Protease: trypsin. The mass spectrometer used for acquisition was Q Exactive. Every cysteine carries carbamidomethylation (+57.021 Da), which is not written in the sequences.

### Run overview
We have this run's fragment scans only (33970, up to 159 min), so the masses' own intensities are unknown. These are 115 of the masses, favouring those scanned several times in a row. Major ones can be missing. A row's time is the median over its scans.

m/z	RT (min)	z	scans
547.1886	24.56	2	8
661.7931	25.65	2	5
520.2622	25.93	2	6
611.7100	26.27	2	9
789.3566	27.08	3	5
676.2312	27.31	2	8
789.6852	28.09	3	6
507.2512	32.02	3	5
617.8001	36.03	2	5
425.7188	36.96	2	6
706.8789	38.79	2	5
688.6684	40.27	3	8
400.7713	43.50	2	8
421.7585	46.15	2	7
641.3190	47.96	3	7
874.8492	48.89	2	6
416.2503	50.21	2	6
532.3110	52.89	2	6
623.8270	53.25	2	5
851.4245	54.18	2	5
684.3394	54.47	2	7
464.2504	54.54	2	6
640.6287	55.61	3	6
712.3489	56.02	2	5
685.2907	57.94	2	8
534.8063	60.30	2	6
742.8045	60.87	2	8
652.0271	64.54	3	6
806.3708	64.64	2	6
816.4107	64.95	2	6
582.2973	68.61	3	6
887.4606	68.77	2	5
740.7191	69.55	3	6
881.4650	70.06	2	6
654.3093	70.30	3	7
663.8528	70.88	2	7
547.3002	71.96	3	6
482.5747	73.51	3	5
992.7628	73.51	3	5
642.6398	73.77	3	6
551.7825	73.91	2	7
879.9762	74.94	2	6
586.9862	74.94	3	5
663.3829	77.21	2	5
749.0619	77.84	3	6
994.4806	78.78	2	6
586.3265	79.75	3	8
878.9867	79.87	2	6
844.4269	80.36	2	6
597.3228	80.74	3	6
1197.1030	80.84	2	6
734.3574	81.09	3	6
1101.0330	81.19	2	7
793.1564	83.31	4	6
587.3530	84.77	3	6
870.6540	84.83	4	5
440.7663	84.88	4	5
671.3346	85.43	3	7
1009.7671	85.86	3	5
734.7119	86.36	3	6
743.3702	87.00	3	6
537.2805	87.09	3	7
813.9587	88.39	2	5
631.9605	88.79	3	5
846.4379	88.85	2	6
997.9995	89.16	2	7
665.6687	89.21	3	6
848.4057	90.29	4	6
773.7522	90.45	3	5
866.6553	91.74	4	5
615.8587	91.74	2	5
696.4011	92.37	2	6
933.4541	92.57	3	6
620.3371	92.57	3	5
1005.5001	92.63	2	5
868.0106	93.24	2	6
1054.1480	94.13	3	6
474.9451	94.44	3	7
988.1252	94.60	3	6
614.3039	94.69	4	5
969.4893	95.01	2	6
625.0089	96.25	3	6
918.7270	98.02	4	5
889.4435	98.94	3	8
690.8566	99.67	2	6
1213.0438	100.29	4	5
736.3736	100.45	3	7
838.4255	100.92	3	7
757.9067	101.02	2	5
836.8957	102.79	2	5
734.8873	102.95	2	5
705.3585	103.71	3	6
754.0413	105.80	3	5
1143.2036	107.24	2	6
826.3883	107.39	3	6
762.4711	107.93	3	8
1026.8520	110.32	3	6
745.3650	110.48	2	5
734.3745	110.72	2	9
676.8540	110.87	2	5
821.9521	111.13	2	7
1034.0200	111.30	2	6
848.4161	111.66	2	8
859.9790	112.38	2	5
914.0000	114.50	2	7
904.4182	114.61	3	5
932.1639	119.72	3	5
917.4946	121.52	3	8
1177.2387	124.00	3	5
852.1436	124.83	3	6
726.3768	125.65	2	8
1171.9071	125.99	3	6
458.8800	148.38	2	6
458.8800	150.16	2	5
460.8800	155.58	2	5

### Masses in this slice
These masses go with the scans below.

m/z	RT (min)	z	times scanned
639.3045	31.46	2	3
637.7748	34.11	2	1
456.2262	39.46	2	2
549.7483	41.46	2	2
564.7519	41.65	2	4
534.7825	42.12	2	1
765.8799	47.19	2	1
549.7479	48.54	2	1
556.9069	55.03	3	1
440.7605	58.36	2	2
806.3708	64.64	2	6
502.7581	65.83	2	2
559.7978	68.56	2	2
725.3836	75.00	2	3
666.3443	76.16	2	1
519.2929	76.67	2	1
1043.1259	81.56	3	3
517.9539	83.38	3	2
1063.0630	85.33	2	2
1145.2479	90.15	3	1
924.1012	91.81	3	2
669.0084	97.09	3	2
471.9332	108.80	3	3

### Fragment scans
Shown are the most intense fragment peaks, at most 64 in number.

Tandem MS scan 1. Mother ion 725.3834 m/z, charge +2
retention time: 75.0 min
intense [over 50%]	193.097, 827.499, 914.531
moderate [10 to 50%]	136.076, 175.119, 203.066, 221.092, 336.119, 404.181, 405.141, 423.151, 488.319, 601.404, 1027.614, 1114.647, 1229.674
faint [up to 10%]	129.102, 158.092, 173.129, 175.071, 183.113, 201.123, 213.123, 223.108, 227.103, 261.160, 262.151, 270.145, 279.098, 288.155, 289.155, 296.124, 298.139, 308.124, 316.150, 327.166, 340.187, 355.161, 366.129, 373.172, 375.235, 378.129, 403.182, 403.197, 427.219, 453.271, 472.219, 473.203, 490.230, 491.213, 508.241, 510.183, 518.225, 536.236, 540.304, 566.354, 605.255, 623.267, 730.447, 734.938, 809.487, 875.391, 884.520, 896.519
Interpretation: none found

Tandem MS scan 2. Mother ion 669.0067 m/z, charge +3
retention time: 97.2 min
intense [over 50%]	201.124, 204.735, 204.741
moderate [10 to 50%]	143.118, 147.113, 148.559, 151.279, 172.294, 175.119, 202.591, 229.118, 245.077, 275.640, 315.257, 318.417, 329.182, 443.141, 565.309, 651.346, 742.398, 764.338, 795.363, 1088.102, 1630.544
Interpretation: no peptide assigned

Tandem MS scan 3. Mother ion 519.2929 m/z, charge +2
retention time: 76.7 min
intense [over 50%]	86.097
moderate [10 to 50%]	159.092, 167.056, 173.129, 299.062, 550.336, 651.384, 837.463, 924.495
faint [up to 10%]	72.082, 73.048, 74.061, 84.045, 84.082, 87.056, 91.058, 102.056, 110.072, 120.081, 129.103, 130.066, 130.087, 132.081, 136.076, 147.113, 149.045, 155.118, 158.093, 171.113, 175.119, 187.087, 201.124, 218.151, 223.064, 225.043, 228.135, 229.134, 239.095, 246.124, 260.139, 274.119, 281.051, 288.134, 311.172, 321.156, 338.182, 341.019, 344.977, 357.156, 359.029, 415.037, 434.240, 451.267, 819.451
Interpretation: ISWTVLYR
Chance of being right: 99%
Assigned peaks: {"86.097": "immonium L/I", "159.092": "immonium W", "651.384": "y5", "173.129": "a2", "924.495": "y7", "837.463": "y6", "550.336": "y4", "175.119": "y1", "201.124": "b2", "451.267": "y3", "72.082": "immonium V", "74.061": "immonium T", "338.182": "y2", "136.076": "immonium Y", "246.124": "int. SW-CO", "274.119": "int. SW", "288.134": "int. WT", "321.156": "y2-NH3", "819.451": "y6-H2O", "434.240": "y3-NH3", "260.139": "int. WT-CO", "158.093": "y1-NH3"}

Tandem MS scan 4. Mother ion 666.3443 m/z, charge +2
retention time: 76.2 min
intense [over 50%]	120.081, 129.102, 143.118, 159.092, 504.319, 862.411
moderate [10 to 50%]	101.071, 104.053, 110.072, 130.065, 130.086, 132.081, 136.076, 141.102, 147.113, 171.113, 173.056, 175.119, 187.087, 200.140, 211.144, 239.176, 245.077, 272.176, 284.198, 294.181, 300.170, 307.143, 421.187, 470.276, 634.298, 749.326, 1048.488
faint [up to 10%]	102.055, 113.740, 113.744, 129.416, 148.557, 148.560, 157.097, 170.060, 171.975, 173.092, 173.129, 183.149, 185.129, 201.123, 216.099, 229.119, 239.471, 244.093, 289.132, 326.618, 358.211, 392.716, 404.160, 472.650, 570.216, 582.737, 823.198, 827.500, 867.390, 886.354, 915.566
Interpretation: GIIWLDNVNCK
Chance of being right: 99%
Assigned peaks: {"159.092": "immonium W", "143.118": "a2", "862.411": "y7", "129.102": "y1-H2O", "171.113": "b2", "147.113": "y1", "749.326": "y6", "421.187": "y3", "300.170": "int. IW", "1048.488": "y8", "272.176": "int. IW-CO", "307.143": "y2", "130.086": "y1-NH3", "634.298": "y5", "470.276": "b4", "284.198": "b3", "404.160": "y3-NH3", "229.119": "int. LD", "201.123": "int. LD-CO", "289.132": "y2-H2O"}

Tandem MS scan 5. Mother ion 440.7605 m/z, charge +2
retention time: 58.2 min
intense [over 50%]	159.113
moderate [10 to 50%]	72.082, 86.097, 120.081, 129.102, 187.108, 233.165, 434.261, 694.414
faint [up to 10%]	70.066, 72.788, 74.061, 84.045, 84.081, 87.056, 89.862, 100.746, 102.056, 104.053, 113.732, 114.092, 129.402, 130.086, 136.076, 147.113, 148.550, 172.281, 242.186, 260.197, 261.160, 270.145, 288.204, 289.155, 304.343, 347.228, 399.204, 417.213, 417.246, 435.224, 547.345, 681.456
Interpretation: SVFISSLK
Chance of being right: 99%
Assigned peaks: {"159.113": "a2", "86.097": "immonium L/I", "120.081": "immonium F", "694.414": "y6", "187.108": "b2", "72.082": "immonium V", "129.102": "y1-H2O", "434.261": "y4", "233.165": "int. FI-CO", "147.113": "y1", "84.081": "immonium K-NH3", "547.345": "y5", "347.228": "y3", "260.197": "y2", "261.160": "int. FI", "130.086": "y1-NH3", "435.224": "int. FISS", "242.186": "y2-H2O"}

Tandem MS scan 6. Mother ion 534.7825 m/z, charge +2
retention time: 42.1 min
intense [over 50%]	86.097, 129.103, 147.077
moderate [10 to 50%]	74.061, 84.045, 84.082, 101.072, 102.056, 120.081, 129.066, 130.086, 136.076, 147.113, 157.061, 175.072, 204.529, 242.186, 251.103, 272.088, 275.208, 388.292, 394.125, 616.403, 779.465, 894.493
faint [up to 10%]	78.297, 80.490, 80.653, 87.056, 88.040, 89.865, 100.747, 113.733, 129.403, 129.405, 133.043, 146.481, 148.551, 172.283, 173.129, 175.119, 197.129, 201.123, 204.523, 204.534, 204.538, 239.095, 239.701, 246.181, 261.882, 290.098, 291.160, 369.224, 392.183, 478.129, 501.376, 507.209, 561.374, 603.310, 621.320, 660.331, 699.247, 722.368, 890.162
Interpretation: SSDYDILKK
Chance of being right: 99%
Assigned peaks: {"86.097": "immonium L/I", "129.103": "y1-H2O", "147.077": "a2", "147.113": "y1", "136.076": "immonium Y", "84.082": "immonium K-NH3", "175.072": "b2", "157.061": "b2-H2O", "394.125": "int. DYD", "275.208": "y2", "272.088": "b3-H2O", "130.086": "y1-NH3", "616.403": "y5", "388.292": "y3", "242.186": "int. LK", "894.493": "y7", "779.465": "y6", "290.098": "b3", "501.376": "y4", "88.040": "immonium D", "507.209": "int. DYDI", "392.183": "int. YDI"}

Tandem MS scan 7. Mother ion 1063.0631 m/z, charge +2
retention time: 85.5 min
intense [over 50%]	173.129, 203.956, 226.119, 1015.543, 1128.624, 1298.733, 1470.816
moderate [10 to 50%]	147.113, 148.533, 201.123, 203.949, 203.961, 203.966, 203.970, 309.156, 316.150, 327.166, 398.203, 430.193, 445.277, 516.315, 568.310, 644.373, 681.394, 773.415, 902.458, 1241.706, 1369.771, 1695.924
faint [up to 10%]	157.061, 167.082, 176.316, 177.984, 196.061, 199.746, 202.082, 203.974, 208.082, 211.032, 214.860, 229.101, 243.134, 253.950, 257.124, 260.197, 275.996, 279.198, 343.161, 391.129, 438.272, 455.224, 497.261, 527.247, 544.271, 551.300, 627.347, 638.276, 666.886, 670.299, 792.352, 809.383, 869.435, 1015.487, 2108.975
Interpretation: SLDNPQTAGLILEEQANALK
Chance of being right: 99%
Assigned peaks: {"1298.733": "y12", "226.119": "int. PQ", "1015.543": "y9", "1128.624": "y10", "1470.816": "y14", "173.129": "a2", "1369.771": "y13", "201.123": "b2", "309.156": "int. PQT-H2O", "773.415": "y7", "516.315": "y5", "902.458": "y8", "1695.924": "y16", "327.166": "int. PQT", "644.373": "y6", "430.193": "b4", "316.150": "b3", "147.113": "y1", "445.277": "y4", "398.203": "int. PQTA", "1241.706": "y11", "568.310": "int. PQTAGL", "638.276": "b6-NH3", "260.197": "y2", "627.347": "y6-NH3", "257.124": "int. ANA", "343.161": "int. LDN", "243.134": "int. LE", "455.224": "int. PQTAG", "809.383": "b8-H2O", "527.247": "b5"}

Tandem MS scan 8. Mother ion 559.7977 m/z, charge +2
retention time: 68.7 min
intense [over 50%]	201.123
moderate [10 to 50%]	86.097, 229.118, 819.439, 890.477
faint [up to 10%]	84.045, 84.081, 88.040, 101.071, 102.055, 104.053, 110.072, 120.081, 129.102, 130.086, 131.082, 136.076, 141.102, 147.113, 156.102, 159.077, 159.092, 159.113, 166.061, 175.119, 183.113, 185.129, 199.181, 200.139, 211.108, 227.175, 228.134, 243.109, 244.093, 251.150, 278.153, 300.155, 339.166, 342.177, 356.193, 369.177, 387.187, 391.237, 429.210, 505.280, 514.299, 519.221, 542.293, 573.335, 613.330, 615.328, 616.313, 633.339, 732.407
Interpretation: DLASVQNLMK
Chance of being right: 99%
Assigned peaks: {"201.123": "a2", "86.097": "immonium L/I", "229.118": "b2", "890.477": "y8", "819.439": "y7", "147.113": "y1", "129.102": "y1-H2O", "732.407": "y6", "633.339": "y5", "300.155": "b3", "84.081": "immonium K-NH3", "130.086": "y1-NH3", "391.237": "y3", "505.280": "y4", "278.153": "y2", "243.109": "int. QN", "228.134": "int. VQ", "101.071": "immonium Q", "159.077": "int. AS", "369.177": "b4-H2O", "616.313": "y5-NH3", "88.040": "a1", "356.193": "int. QNL", "104.053": "immonium M", "429.210": "int. SVQN", "131.082": "int. AS-CO", "84.045": "immonium Q-NH3", "185.129": "int. LA", "342.177": "int. VQN", "200.139": "int. VQ-CO", "387.187": "b4", "211.108": "b2-H2O"}

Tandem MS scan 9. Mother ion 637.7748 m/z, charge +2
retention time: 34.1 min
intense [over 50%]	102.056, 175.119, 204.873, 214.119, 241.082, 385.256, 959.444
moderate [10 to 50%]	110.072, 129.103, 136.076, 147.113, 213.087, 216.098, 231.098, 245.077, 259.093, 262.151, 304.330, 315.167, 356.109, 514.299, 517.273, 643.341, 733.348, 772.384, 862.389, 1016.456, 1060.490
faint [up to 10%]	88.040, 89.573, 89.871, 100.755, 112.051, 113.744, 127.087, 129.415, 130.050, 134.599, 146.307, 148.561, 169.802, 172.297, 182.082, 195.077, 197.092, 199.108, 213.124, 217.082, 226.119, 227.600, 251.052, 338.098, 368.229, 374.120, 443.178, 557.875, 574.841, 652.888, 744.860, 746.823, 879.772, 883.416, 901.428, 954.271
Interpretation: EEDEEEEPLR
Chance of being right: 99%
Assigned peaks: {"385.256": "y3", "175.119": "y1", "102.056": "a1", "241.082": "b2-H2O", "245.077": "int. ED", "643.341": "y5", "231.098": "a2", "1016.456": "y8", "514.299": "y4", "356.109": "b3-H2O", "772.384": "y6", "259.093": "b2", "901.428": "y7", "374.120": "b3", "217.082": "int. ED-CO", "883.416": "y7-H2O", "88.040": "immonium D", "368.229": "y3-NH3"}

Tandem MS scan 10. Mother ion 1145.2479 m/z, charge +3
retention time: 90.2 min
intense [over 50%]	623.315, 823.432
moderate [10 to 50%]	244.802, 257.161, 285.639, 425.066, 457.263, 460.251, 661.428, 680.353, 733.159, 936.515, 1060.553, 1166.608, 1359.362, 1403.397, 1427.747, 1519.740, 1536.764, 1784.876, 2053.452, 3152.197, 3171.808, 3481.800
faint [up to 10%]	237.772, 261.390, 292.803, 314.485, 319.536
Interpretation: LVWGSHGIDSSTSSSGLLIGGSDNGLISIYNAQK
Chance of being right: 60%
Assigned peaks: {"823.432": "y7", "623.315": "y5", "1536.764": "y15", "460.251": "y4", "1519.740": "y15-NH3", "1784.876": "b18", "257.161": "y2-H2O", "936.515": "y8", "680.353": "b6"}

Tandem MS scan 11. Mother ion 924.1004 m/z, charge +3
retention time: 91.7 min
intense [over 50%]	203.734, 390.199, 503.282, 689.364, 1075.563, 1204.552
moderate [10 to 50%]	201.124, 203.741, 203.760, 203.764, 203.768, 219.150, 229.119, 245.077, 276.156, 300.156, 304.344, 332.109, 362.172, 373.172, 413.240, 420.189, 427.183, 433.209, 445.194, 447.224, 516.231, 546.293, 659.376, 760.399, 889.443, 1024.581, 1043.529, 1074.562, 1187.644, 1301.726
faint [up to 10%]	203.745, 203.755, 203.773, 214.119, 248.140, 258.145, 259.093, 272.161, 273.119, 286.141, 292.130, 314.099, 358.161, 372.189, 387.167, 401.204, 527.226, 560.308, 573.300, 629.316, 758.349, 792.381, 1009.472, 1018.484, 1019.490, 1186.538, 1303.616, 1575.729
Interpretation: LDESLAYQQFSANVGEEEAWINEK
Chance of being right: 99%
Assigned peaks: {"390.199": "y3", "1204.552": "y10", "503.282": "y4", "689.364": "y5", "229.119": "b2", "760.399": "y6", "201.124": "a2", "373.172": "y3-NH3", "420.189": "int. YQQ", "427.183": "b4-H2O", "276.156": "y2", "245.077": "int. DE", "889.443": "y7", "332.109": "int. DES", "445.194": "b4", "1019.490": "y8 M+1", "292.130": "int. YQ", "1303.616": "y11", "629.316": "b6", "372.189": "y3-H2O", "272.161": "int. SLA", "259.093": "int. EE", "1186.538": "y10-H2O", "1018.484": "y8", "214.119": "int. NV", "358.161": "b3", "1575.729": "y14", "401.204": "int. ESLA", "273.119": "int. SAN", "286.141": "int. VGE", "792.381": "b7", "314.099": "int. DES-H2O", "258.145": "y2-H2O", "387.167": "int. EAW"}

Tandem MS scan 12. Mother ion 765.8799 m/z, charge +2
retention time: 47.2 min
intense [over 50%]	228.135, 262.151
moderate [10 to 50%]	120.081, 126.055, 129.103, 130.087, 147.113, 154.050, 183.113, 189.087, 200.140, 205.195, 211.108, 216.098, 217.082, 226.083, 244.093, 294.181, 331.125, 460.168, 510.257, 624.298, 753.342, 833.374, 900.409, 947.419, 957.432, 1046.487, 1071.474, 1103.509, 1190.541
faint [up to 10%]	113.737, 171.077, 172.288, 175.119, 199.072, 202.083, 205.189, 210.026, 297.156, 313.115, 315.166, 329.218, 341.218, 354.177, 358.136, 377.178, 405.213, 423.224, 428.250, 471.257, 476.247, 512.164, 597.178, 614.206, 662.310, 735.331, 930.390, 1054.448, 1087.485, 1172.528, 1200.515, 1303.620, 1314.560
Interpretation: INISGVNGNGEVDSR
Chance of being right: 99%
Assigned peaks: {"228.135": "b2", "262.151": "y2", "947.419": "y9", "1190.541": "y12", "1103.509": "y11", "200.140": "a2", "833.374": "y8", "1046.487": "y10", "211.108": "b2-NH3", "377.178": "y3", "175.119": "y1", "1303.620": "y13", "662.310": "y6", "476.247": "y4", "930.390": "y9-NH3", "341.218": "b3", "358.136": "int. GNGE", "315.166": "int. NIS", "1172.528": "y12-H2O", "297.156": "int. NIS-H2O", "428.250": "b4"}

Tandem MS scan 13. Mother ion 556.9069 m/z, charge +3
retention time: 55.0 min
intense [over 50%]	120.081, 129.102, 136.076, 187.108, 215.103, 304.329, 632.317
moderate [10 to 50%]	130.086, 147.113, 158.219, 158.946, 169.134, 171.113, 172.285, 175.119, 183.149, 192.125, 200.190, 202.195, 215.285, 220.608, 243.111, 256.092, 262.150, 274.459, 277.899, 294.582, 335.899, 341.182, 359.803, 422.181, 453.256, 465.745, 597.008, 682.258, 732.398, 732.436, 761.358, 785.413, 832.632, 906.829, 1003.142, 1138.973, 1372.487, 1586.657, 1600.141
Interpretation: EHNWDPEEPLCSR
Chance of being right: 90%
Assigned peaks: {"632.317": "y5", "682.258": "b5", "175.119": "y1", "422.181": "y3", "761.358": "y6", "262.150": "y2"}

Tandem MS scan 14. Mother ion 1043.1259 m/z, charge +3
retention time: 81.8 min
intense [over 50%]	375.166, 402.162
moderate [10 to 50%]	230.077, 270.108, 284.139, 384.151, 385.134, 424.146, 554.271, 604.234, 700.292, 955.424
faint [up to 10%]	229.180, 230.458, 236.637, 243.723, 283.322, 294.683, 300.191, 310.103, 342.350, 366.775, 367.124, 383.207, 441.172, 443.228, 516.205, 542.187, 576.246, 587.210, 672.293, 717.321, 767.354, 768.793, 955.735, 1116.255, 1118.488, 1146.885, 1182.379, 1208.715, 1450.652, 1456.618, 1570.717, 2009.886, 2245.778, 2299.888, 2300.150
Interpretation: DNPNYLWTCTRPCPPHYPWVGNPDGN
Chance of being right: 90%
Assigned peaks: {"402.162": "y4", "375.166": "int. PNY", "384.151": "y4-H2O", "230.077": "b2", "385.134": "y4-NH3", "554.271": "int. PWVGN", "284.139": "int. PW", "955.424": "y9", "424.146": "b4-NH3", "270.108": "int. PDG", "604.234": "b5", "700.292": "b6-NH3", "310.103": "b3-NH3", "587.210": "b5-NH3", "1118.488": "y10", "717.321": "b6", "2009.886": "b16", "441.172": "b4", "516.205": "y5", "383.207": "int. PWV", "672.293": "y7"}

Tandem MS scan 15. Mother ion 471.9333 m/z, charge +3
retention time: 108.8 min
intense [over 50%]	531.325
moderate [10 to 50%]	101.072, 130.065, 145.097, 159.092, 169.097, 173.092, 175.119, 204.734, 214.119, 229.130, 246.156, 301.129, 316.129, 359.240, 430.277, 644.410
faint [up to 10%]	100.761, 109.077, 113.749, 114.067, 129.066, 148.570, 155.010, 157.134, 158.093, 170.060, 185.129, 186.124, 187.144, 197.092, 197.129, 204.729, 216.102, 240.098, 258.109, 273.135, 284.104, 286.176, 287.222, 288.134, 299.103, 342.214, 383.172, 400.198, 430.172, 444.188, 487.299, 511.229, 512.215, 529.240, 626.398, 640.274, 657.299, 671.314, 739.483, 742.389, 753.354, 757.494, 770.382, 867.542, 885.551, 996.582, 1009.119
Interpretation: VNWEQLLTAIAR
Chance of being right: 99%
Assigned peaks: {"531.325": "y5", "430.277": "y4", "175.119": "y1", "644.410": "y6", "359.240": "y3", "159.092": "immonium W", "173.092": "int. TA", "229.130": "y2-NH3", "101.072": "immonium Q", "214.119": "b2", "301.129": "int. NW", "316.129": "int. WE", "145.097": "int. TA-CO", "246.156": "y2", "273.135": "int. NW-CO", "400.198": "b3", "444.188": "int. WEQ", "657.299": "b5", "185.129": "int. AI", "197.092": "b2-NH3", "626.398": "y6-H2O", "286.176": "int. LTA", "529.240": "b4", "186.124": "a2", "770.382": "b6", "757.494": "y7", "258.109": "int. EQ", "430.172": "int. NWE", "885.551": "y8", "753.354": "b6-NH3", "158.093": "y1-NH3", "739.483": "y7-H2O", "512.215": "b4-NH3", "342.214": "y3-NH3", "867.542": "y8-H2O", "996.582": "y9-H2O", "157.134": "int. AI-CO", "240.098": "int. EQ-H2O", "640.274": "b5-NH3", "511.229": "b4-H2O", "383.172": "b3-NH3", "742.389": "a6", "288.134": "int. WE-CO"}

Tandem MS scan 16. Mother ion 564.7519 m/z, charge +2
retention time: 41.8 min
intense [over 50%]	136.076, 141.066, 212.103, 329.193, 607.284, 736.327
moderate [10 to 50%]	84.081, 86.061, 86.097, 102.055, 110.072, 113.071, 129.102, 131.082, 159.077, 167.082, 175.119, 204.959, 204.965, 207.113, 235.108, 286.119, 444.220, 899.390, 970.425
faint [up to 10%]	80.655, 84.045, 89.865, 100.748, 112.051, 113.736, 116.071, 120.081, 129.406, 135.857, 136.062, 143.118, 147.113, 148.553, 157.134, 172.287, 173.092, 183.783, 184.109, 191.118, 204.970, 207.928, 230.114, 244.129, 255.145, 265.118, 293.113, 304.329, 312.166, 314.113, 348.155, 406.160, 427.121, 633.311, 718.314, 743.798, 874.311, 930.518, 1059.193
Interpretation: GTAYEYDGPR
Chance of being right: 99%
Assigned peaks: {"329.193": "y3", "136.076": "immonium Y", "736.327": "y6", "607.284": "y5", "212.103": "b3-H2O", "141.066": "b2-H2O", "899.390": "y7", "131.082": "a2", "207.113": "int. AY-CO", "159.077": "b2", "175.119": "y1", "444.220": "y4", "102.055": "immonium E", "970.425": "y8", "235.108": "int. AY", "265.118": "int. YE-CO", "293.113": "int. YE", "84.045": "immonium E-H2O", "718.314": "y6-H2O", "230.114": "b3", "173.092": "int. TA", "312.166": "y3-NH3", "255.145": "y2-NH3"}

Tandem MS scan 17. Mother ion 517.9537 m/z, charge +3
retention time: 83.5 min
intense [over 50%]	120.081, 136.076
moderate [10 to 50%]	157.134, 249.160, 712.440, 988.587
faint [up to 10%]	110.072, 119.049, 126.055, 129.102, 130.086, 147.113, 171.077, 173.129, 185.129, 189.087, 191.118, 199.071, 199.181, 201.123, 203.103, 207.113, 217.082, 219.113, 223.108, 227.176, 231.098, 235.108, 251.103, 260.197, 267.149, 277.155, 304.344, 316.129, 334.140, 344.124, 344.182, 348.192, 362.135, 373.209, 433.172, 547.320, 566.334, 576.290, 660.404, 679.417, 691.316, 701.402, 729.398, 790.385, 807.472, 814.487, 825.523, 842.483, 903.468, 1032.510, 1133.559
Interpretation: unknown

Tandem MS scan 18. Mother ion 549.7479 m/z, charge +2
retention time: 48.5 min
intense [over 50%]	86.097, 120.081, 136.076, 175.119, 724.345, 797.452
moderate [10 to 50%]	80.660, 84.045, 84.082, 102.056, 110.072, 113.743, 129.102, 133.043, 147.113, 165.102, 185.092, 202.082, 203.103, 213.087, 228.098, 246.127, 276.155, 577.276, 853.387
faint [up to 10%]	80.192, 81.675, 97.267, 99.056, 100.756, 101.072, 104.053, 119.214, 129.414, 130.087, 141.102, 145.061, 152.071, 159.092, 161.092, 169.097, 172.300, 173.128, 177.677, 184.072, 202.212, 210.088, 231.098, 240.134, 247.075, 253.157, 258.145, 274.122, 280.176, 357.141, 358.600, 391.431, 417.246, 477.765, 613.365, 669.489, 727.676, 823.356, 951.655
Interpretation: GSTEFCIER
Chance of being right: 95%
Assigned peaks: {"86.097": "immonium L/I", "724.345": "y5", "175.119": "y1", "120.081": "immonium F", "577.276": "y4", "84.045": "immonium E-H2O", "853.387": "y6", "102.056": "immonium E", "228.098": "b3-H2O", "133.043": "immonium C(cam)", "417.246": "y3", "145.061": "b2", "357.141": "b4-H2O"}

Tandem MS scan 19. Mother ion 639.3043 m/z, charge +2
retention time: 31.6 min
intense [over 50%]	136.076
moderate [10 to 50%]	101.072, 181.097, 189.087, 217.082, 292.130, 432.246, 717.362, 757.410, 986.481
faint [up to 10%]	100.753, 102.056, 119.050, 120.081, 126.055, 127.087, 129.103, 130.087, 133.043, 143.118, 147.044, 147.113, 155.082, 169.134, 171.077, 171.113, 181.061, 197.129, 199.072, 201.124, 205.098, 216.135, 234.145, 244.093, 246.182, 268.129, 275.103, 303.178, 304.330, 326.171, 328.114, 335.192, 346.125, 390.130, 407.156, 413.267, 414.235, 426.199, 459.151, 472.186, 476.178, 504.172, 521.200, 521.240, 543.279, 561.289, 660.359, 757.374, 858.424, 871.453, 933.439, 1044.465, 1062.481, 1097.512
Interpretation: YQDNPVEPTSK
Chance of being right: 99%
Assigned peaks: {"136.076": "immonium Y", "432.246": "y4", "757.410": "y7", "292.130": "b2", "986.481": "y9", "189.087": "int. TS", "101.072": "immonium Q", "275.103": "b2-NH3", "234.145": "y2", "147.113": "y1", "543.279": "y5-H2O", "407.156": "b3", "326.171": "int. PVE", "129.103": "y1-H2O", "561.289": "y5", "871.453": "y8", "169.134": "int. PV-CO", "414.235": "y4-H2O", "244.093": "int. QD", "171.077": "int. TS-H2O", "102.056": "immonium E", "216.135": "y2-H2O", "426.199": "int. DNPV", "1097.512": "y10-NH3", "1044.465": "b9", "521.200": "b4", "390.130": "b3-NH3", "130.087": "y1-NH3", "335.192": "y3", "197.129": "int. PV", "660.359": "y6", "504.172": "b4-NH3"}

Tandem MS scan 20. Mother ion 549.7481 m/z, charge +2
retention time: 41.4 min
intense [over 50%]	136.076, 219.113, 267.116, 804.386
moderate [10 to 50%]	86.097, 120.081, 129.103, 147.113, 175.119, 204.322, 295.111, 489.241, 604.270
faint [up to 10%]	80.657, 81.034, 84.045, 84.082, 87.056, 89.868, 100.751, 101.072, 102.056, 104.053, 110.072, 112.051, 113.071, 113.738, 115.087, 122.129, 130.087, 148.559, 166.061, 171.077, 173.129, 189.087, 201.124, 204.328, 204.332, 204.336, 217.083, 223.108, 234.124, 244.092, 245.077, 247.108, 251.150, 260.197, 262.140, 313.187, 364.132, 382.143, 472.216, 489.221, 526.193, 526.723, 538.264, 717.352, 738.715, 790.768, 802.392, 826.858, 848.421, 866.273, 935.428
Interpretation: YMSLDQGER
Chance of being right: 99%
Assigned peaks: {"136.076": "immonium Y", "804.386": "y7", "267.116": "a2", "489.241": "y4", "86.097": "immonium L/I", "175.119": "y1", "604.270": "y5", "295.111": "b2", "84.045": "immonium E-H2O", "104.053": "immonium M", "102.056": "immonium E", "935.428": "y8", "717.352": "y6", "173.129": "int. SL-CO", "472.216": "y4-NH3", "101.072": "immonium Q", "364.132": "b3-H2O", "244.092": "int. DQ", "382.143": "b3", "201.124": "int. SL"}

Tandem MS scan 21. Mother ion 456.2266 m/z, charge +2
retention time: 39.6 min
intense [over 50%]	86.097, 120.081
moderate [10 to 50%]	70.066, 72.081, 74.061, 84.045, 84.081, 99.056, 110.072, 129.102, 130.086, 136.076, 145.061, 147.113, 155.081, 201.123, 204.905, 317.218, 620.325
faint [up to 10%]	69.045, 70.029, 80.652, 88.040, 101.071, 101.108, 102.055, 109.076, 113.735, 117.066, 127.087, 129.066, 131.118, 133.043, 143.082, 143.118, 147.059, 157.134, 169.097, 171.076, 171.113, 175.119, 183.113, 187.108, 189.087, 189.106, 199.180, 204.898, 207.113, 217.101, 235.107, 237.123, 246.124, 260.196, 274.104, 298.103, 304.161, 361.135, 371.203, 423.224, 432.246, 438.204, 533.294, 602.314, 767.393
Interpretation: GSFSTDGIK
Chance of being right: 99%
Assigned peaks: {"120.081": "immonium F", "86.097": "immonium L/I", "84.081": "immonium K-NH3", "620.325": "y6", "147.113": "y1", "129.102": "y1-H2O", "130.086": "y1-NH3", "317.218": "y3", "145.061": "b2", "74.061": "immonium T", "117.066": "a2", "207.113": "int. SF-CO", "533.294": "y5", "88.040": "immonium D", "143.118": "int. GI-CO", "361.135": "int. STDG", "767.393": "y7", "235.107": "int. SF", "189.087": "int. ST", "274.104": "int. TDG", "171.113": "int. GI", "171.076": "int. ST-H2O", "260.196": "y2", "101.108": "immonium K", "602.314": "y6-H2O", "432.246": "y4"}

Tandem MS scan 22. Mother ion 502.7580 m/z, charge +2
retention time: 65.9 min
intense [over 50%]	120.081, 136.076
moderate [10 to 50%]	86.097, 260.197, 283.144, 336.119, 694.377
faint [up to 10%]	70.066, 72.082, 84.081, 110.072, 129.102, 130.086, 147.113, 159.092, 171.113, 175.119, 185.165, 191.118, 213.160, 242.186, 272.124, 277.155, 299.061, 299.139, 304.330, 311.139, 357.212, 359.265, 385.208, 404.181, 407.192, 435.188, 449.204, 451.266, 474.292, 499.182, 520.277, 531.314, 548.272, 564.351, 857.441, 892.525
Interpretation: FYYGDVLK
Chance of being right: 99%
Assigned peaks: {"120.081": "immonium F", "136.076": "immonium Y", "283.144": "a2", "694.377": "y6", "86.097": "immonium L/I", "336.119": "int. YGD", "260.197": "y2", "147.113": "y1", "531.314": "y5", "129.102": "y1-H2O", "72.082": "immonium V", "435.188": "int. YGDV", "857.441": "y7", "272.124": "int. GDV", "84.081": "immonium K-NH3", "359.265": "y3", "130.086": "y1-NH3", "311.139": "b2", "385.208": "int. GDVL", "499.182": "int. YYGD", "242.186": "y2-H2O", "474.292": "y4", "185.165": "int. VL-CO", "213.160": "int. VL"}

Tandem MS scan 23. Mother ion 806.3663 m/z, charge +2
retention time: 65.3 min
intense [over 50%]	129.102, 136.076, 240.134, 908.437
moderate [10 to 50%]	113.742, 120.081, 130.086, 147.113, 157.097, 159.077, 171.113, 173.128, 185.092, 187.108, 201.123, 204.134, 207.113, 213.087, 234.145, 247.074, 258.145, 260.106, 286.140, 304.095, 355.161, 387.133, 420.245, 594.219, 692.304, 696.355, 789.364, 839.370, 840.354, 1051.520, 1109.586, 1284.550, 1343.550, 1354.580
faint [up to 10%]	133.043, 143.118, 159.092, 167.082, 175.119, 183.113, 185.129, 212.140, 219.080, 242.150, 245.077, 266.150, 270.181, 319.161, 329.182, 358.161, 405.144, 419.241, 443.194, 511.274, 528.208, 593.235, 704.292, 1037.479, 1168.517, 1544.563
Interpretation: ASVADMEPDFESVSK
Chance of being right: 99%
Assigned peaks: {"240.134": "b3-H2O", "908.437": "y8", "129.102": "y1-H2O", "258.145": "b3", "120.081": "immonium F", "420.245": "y4", "147.113": "y1", "696.355": "y6", "286.140": "int. VAD", "159.077": "b2", "234.145": "y2", "130.086": "y1-NH3", "1354.580": "y12", "1037.479": "y9", "704.292": "b7", "329.182": "b4", "1168.517": "y10"}

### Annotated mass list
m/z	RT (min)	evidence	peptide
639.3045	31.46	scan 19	YQDNPVEPTSK
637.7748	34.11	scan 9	EEDEEEEPLR
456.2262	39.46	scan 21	GSFSTDGIK
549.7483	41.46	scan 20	YMSLDQGER
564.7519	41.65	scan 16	GTAYEYDGPR
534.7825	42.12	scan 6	SSDYDILKK
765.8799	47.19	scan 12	INISGVNGNGEVDSR
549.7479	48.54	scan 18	GSTEFCIER
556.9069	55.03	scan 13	EHNWDPEEPLCSR
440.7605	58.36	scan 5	SVFISSLK
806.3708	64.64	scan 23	ASVADMEPDFESVSK
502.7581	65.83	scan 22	FYYGDVLK
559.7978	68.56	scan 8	DLASVQNLMK
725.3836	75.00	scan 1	not assigned
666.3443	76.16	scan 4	GIIWLDNVNCK
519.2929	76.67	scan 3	ISWTVLYR
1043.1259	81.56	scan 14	DNPNYLWTCTRPCPPHYPWVGNPDGN
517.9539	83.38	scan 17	not assigned
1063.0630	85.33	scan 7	SLDNPQTAGLILEEQANALK
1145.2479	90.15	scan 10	LVWGSHGIDSSTSSSGLLIGGSDNGLISIYNAQK (uncertain)
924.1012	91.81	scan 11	LDESLAYQQFSANVGEEEAWINEK
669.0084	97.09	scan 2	not assigned
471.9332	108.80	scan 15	VNWEQLLTAIAR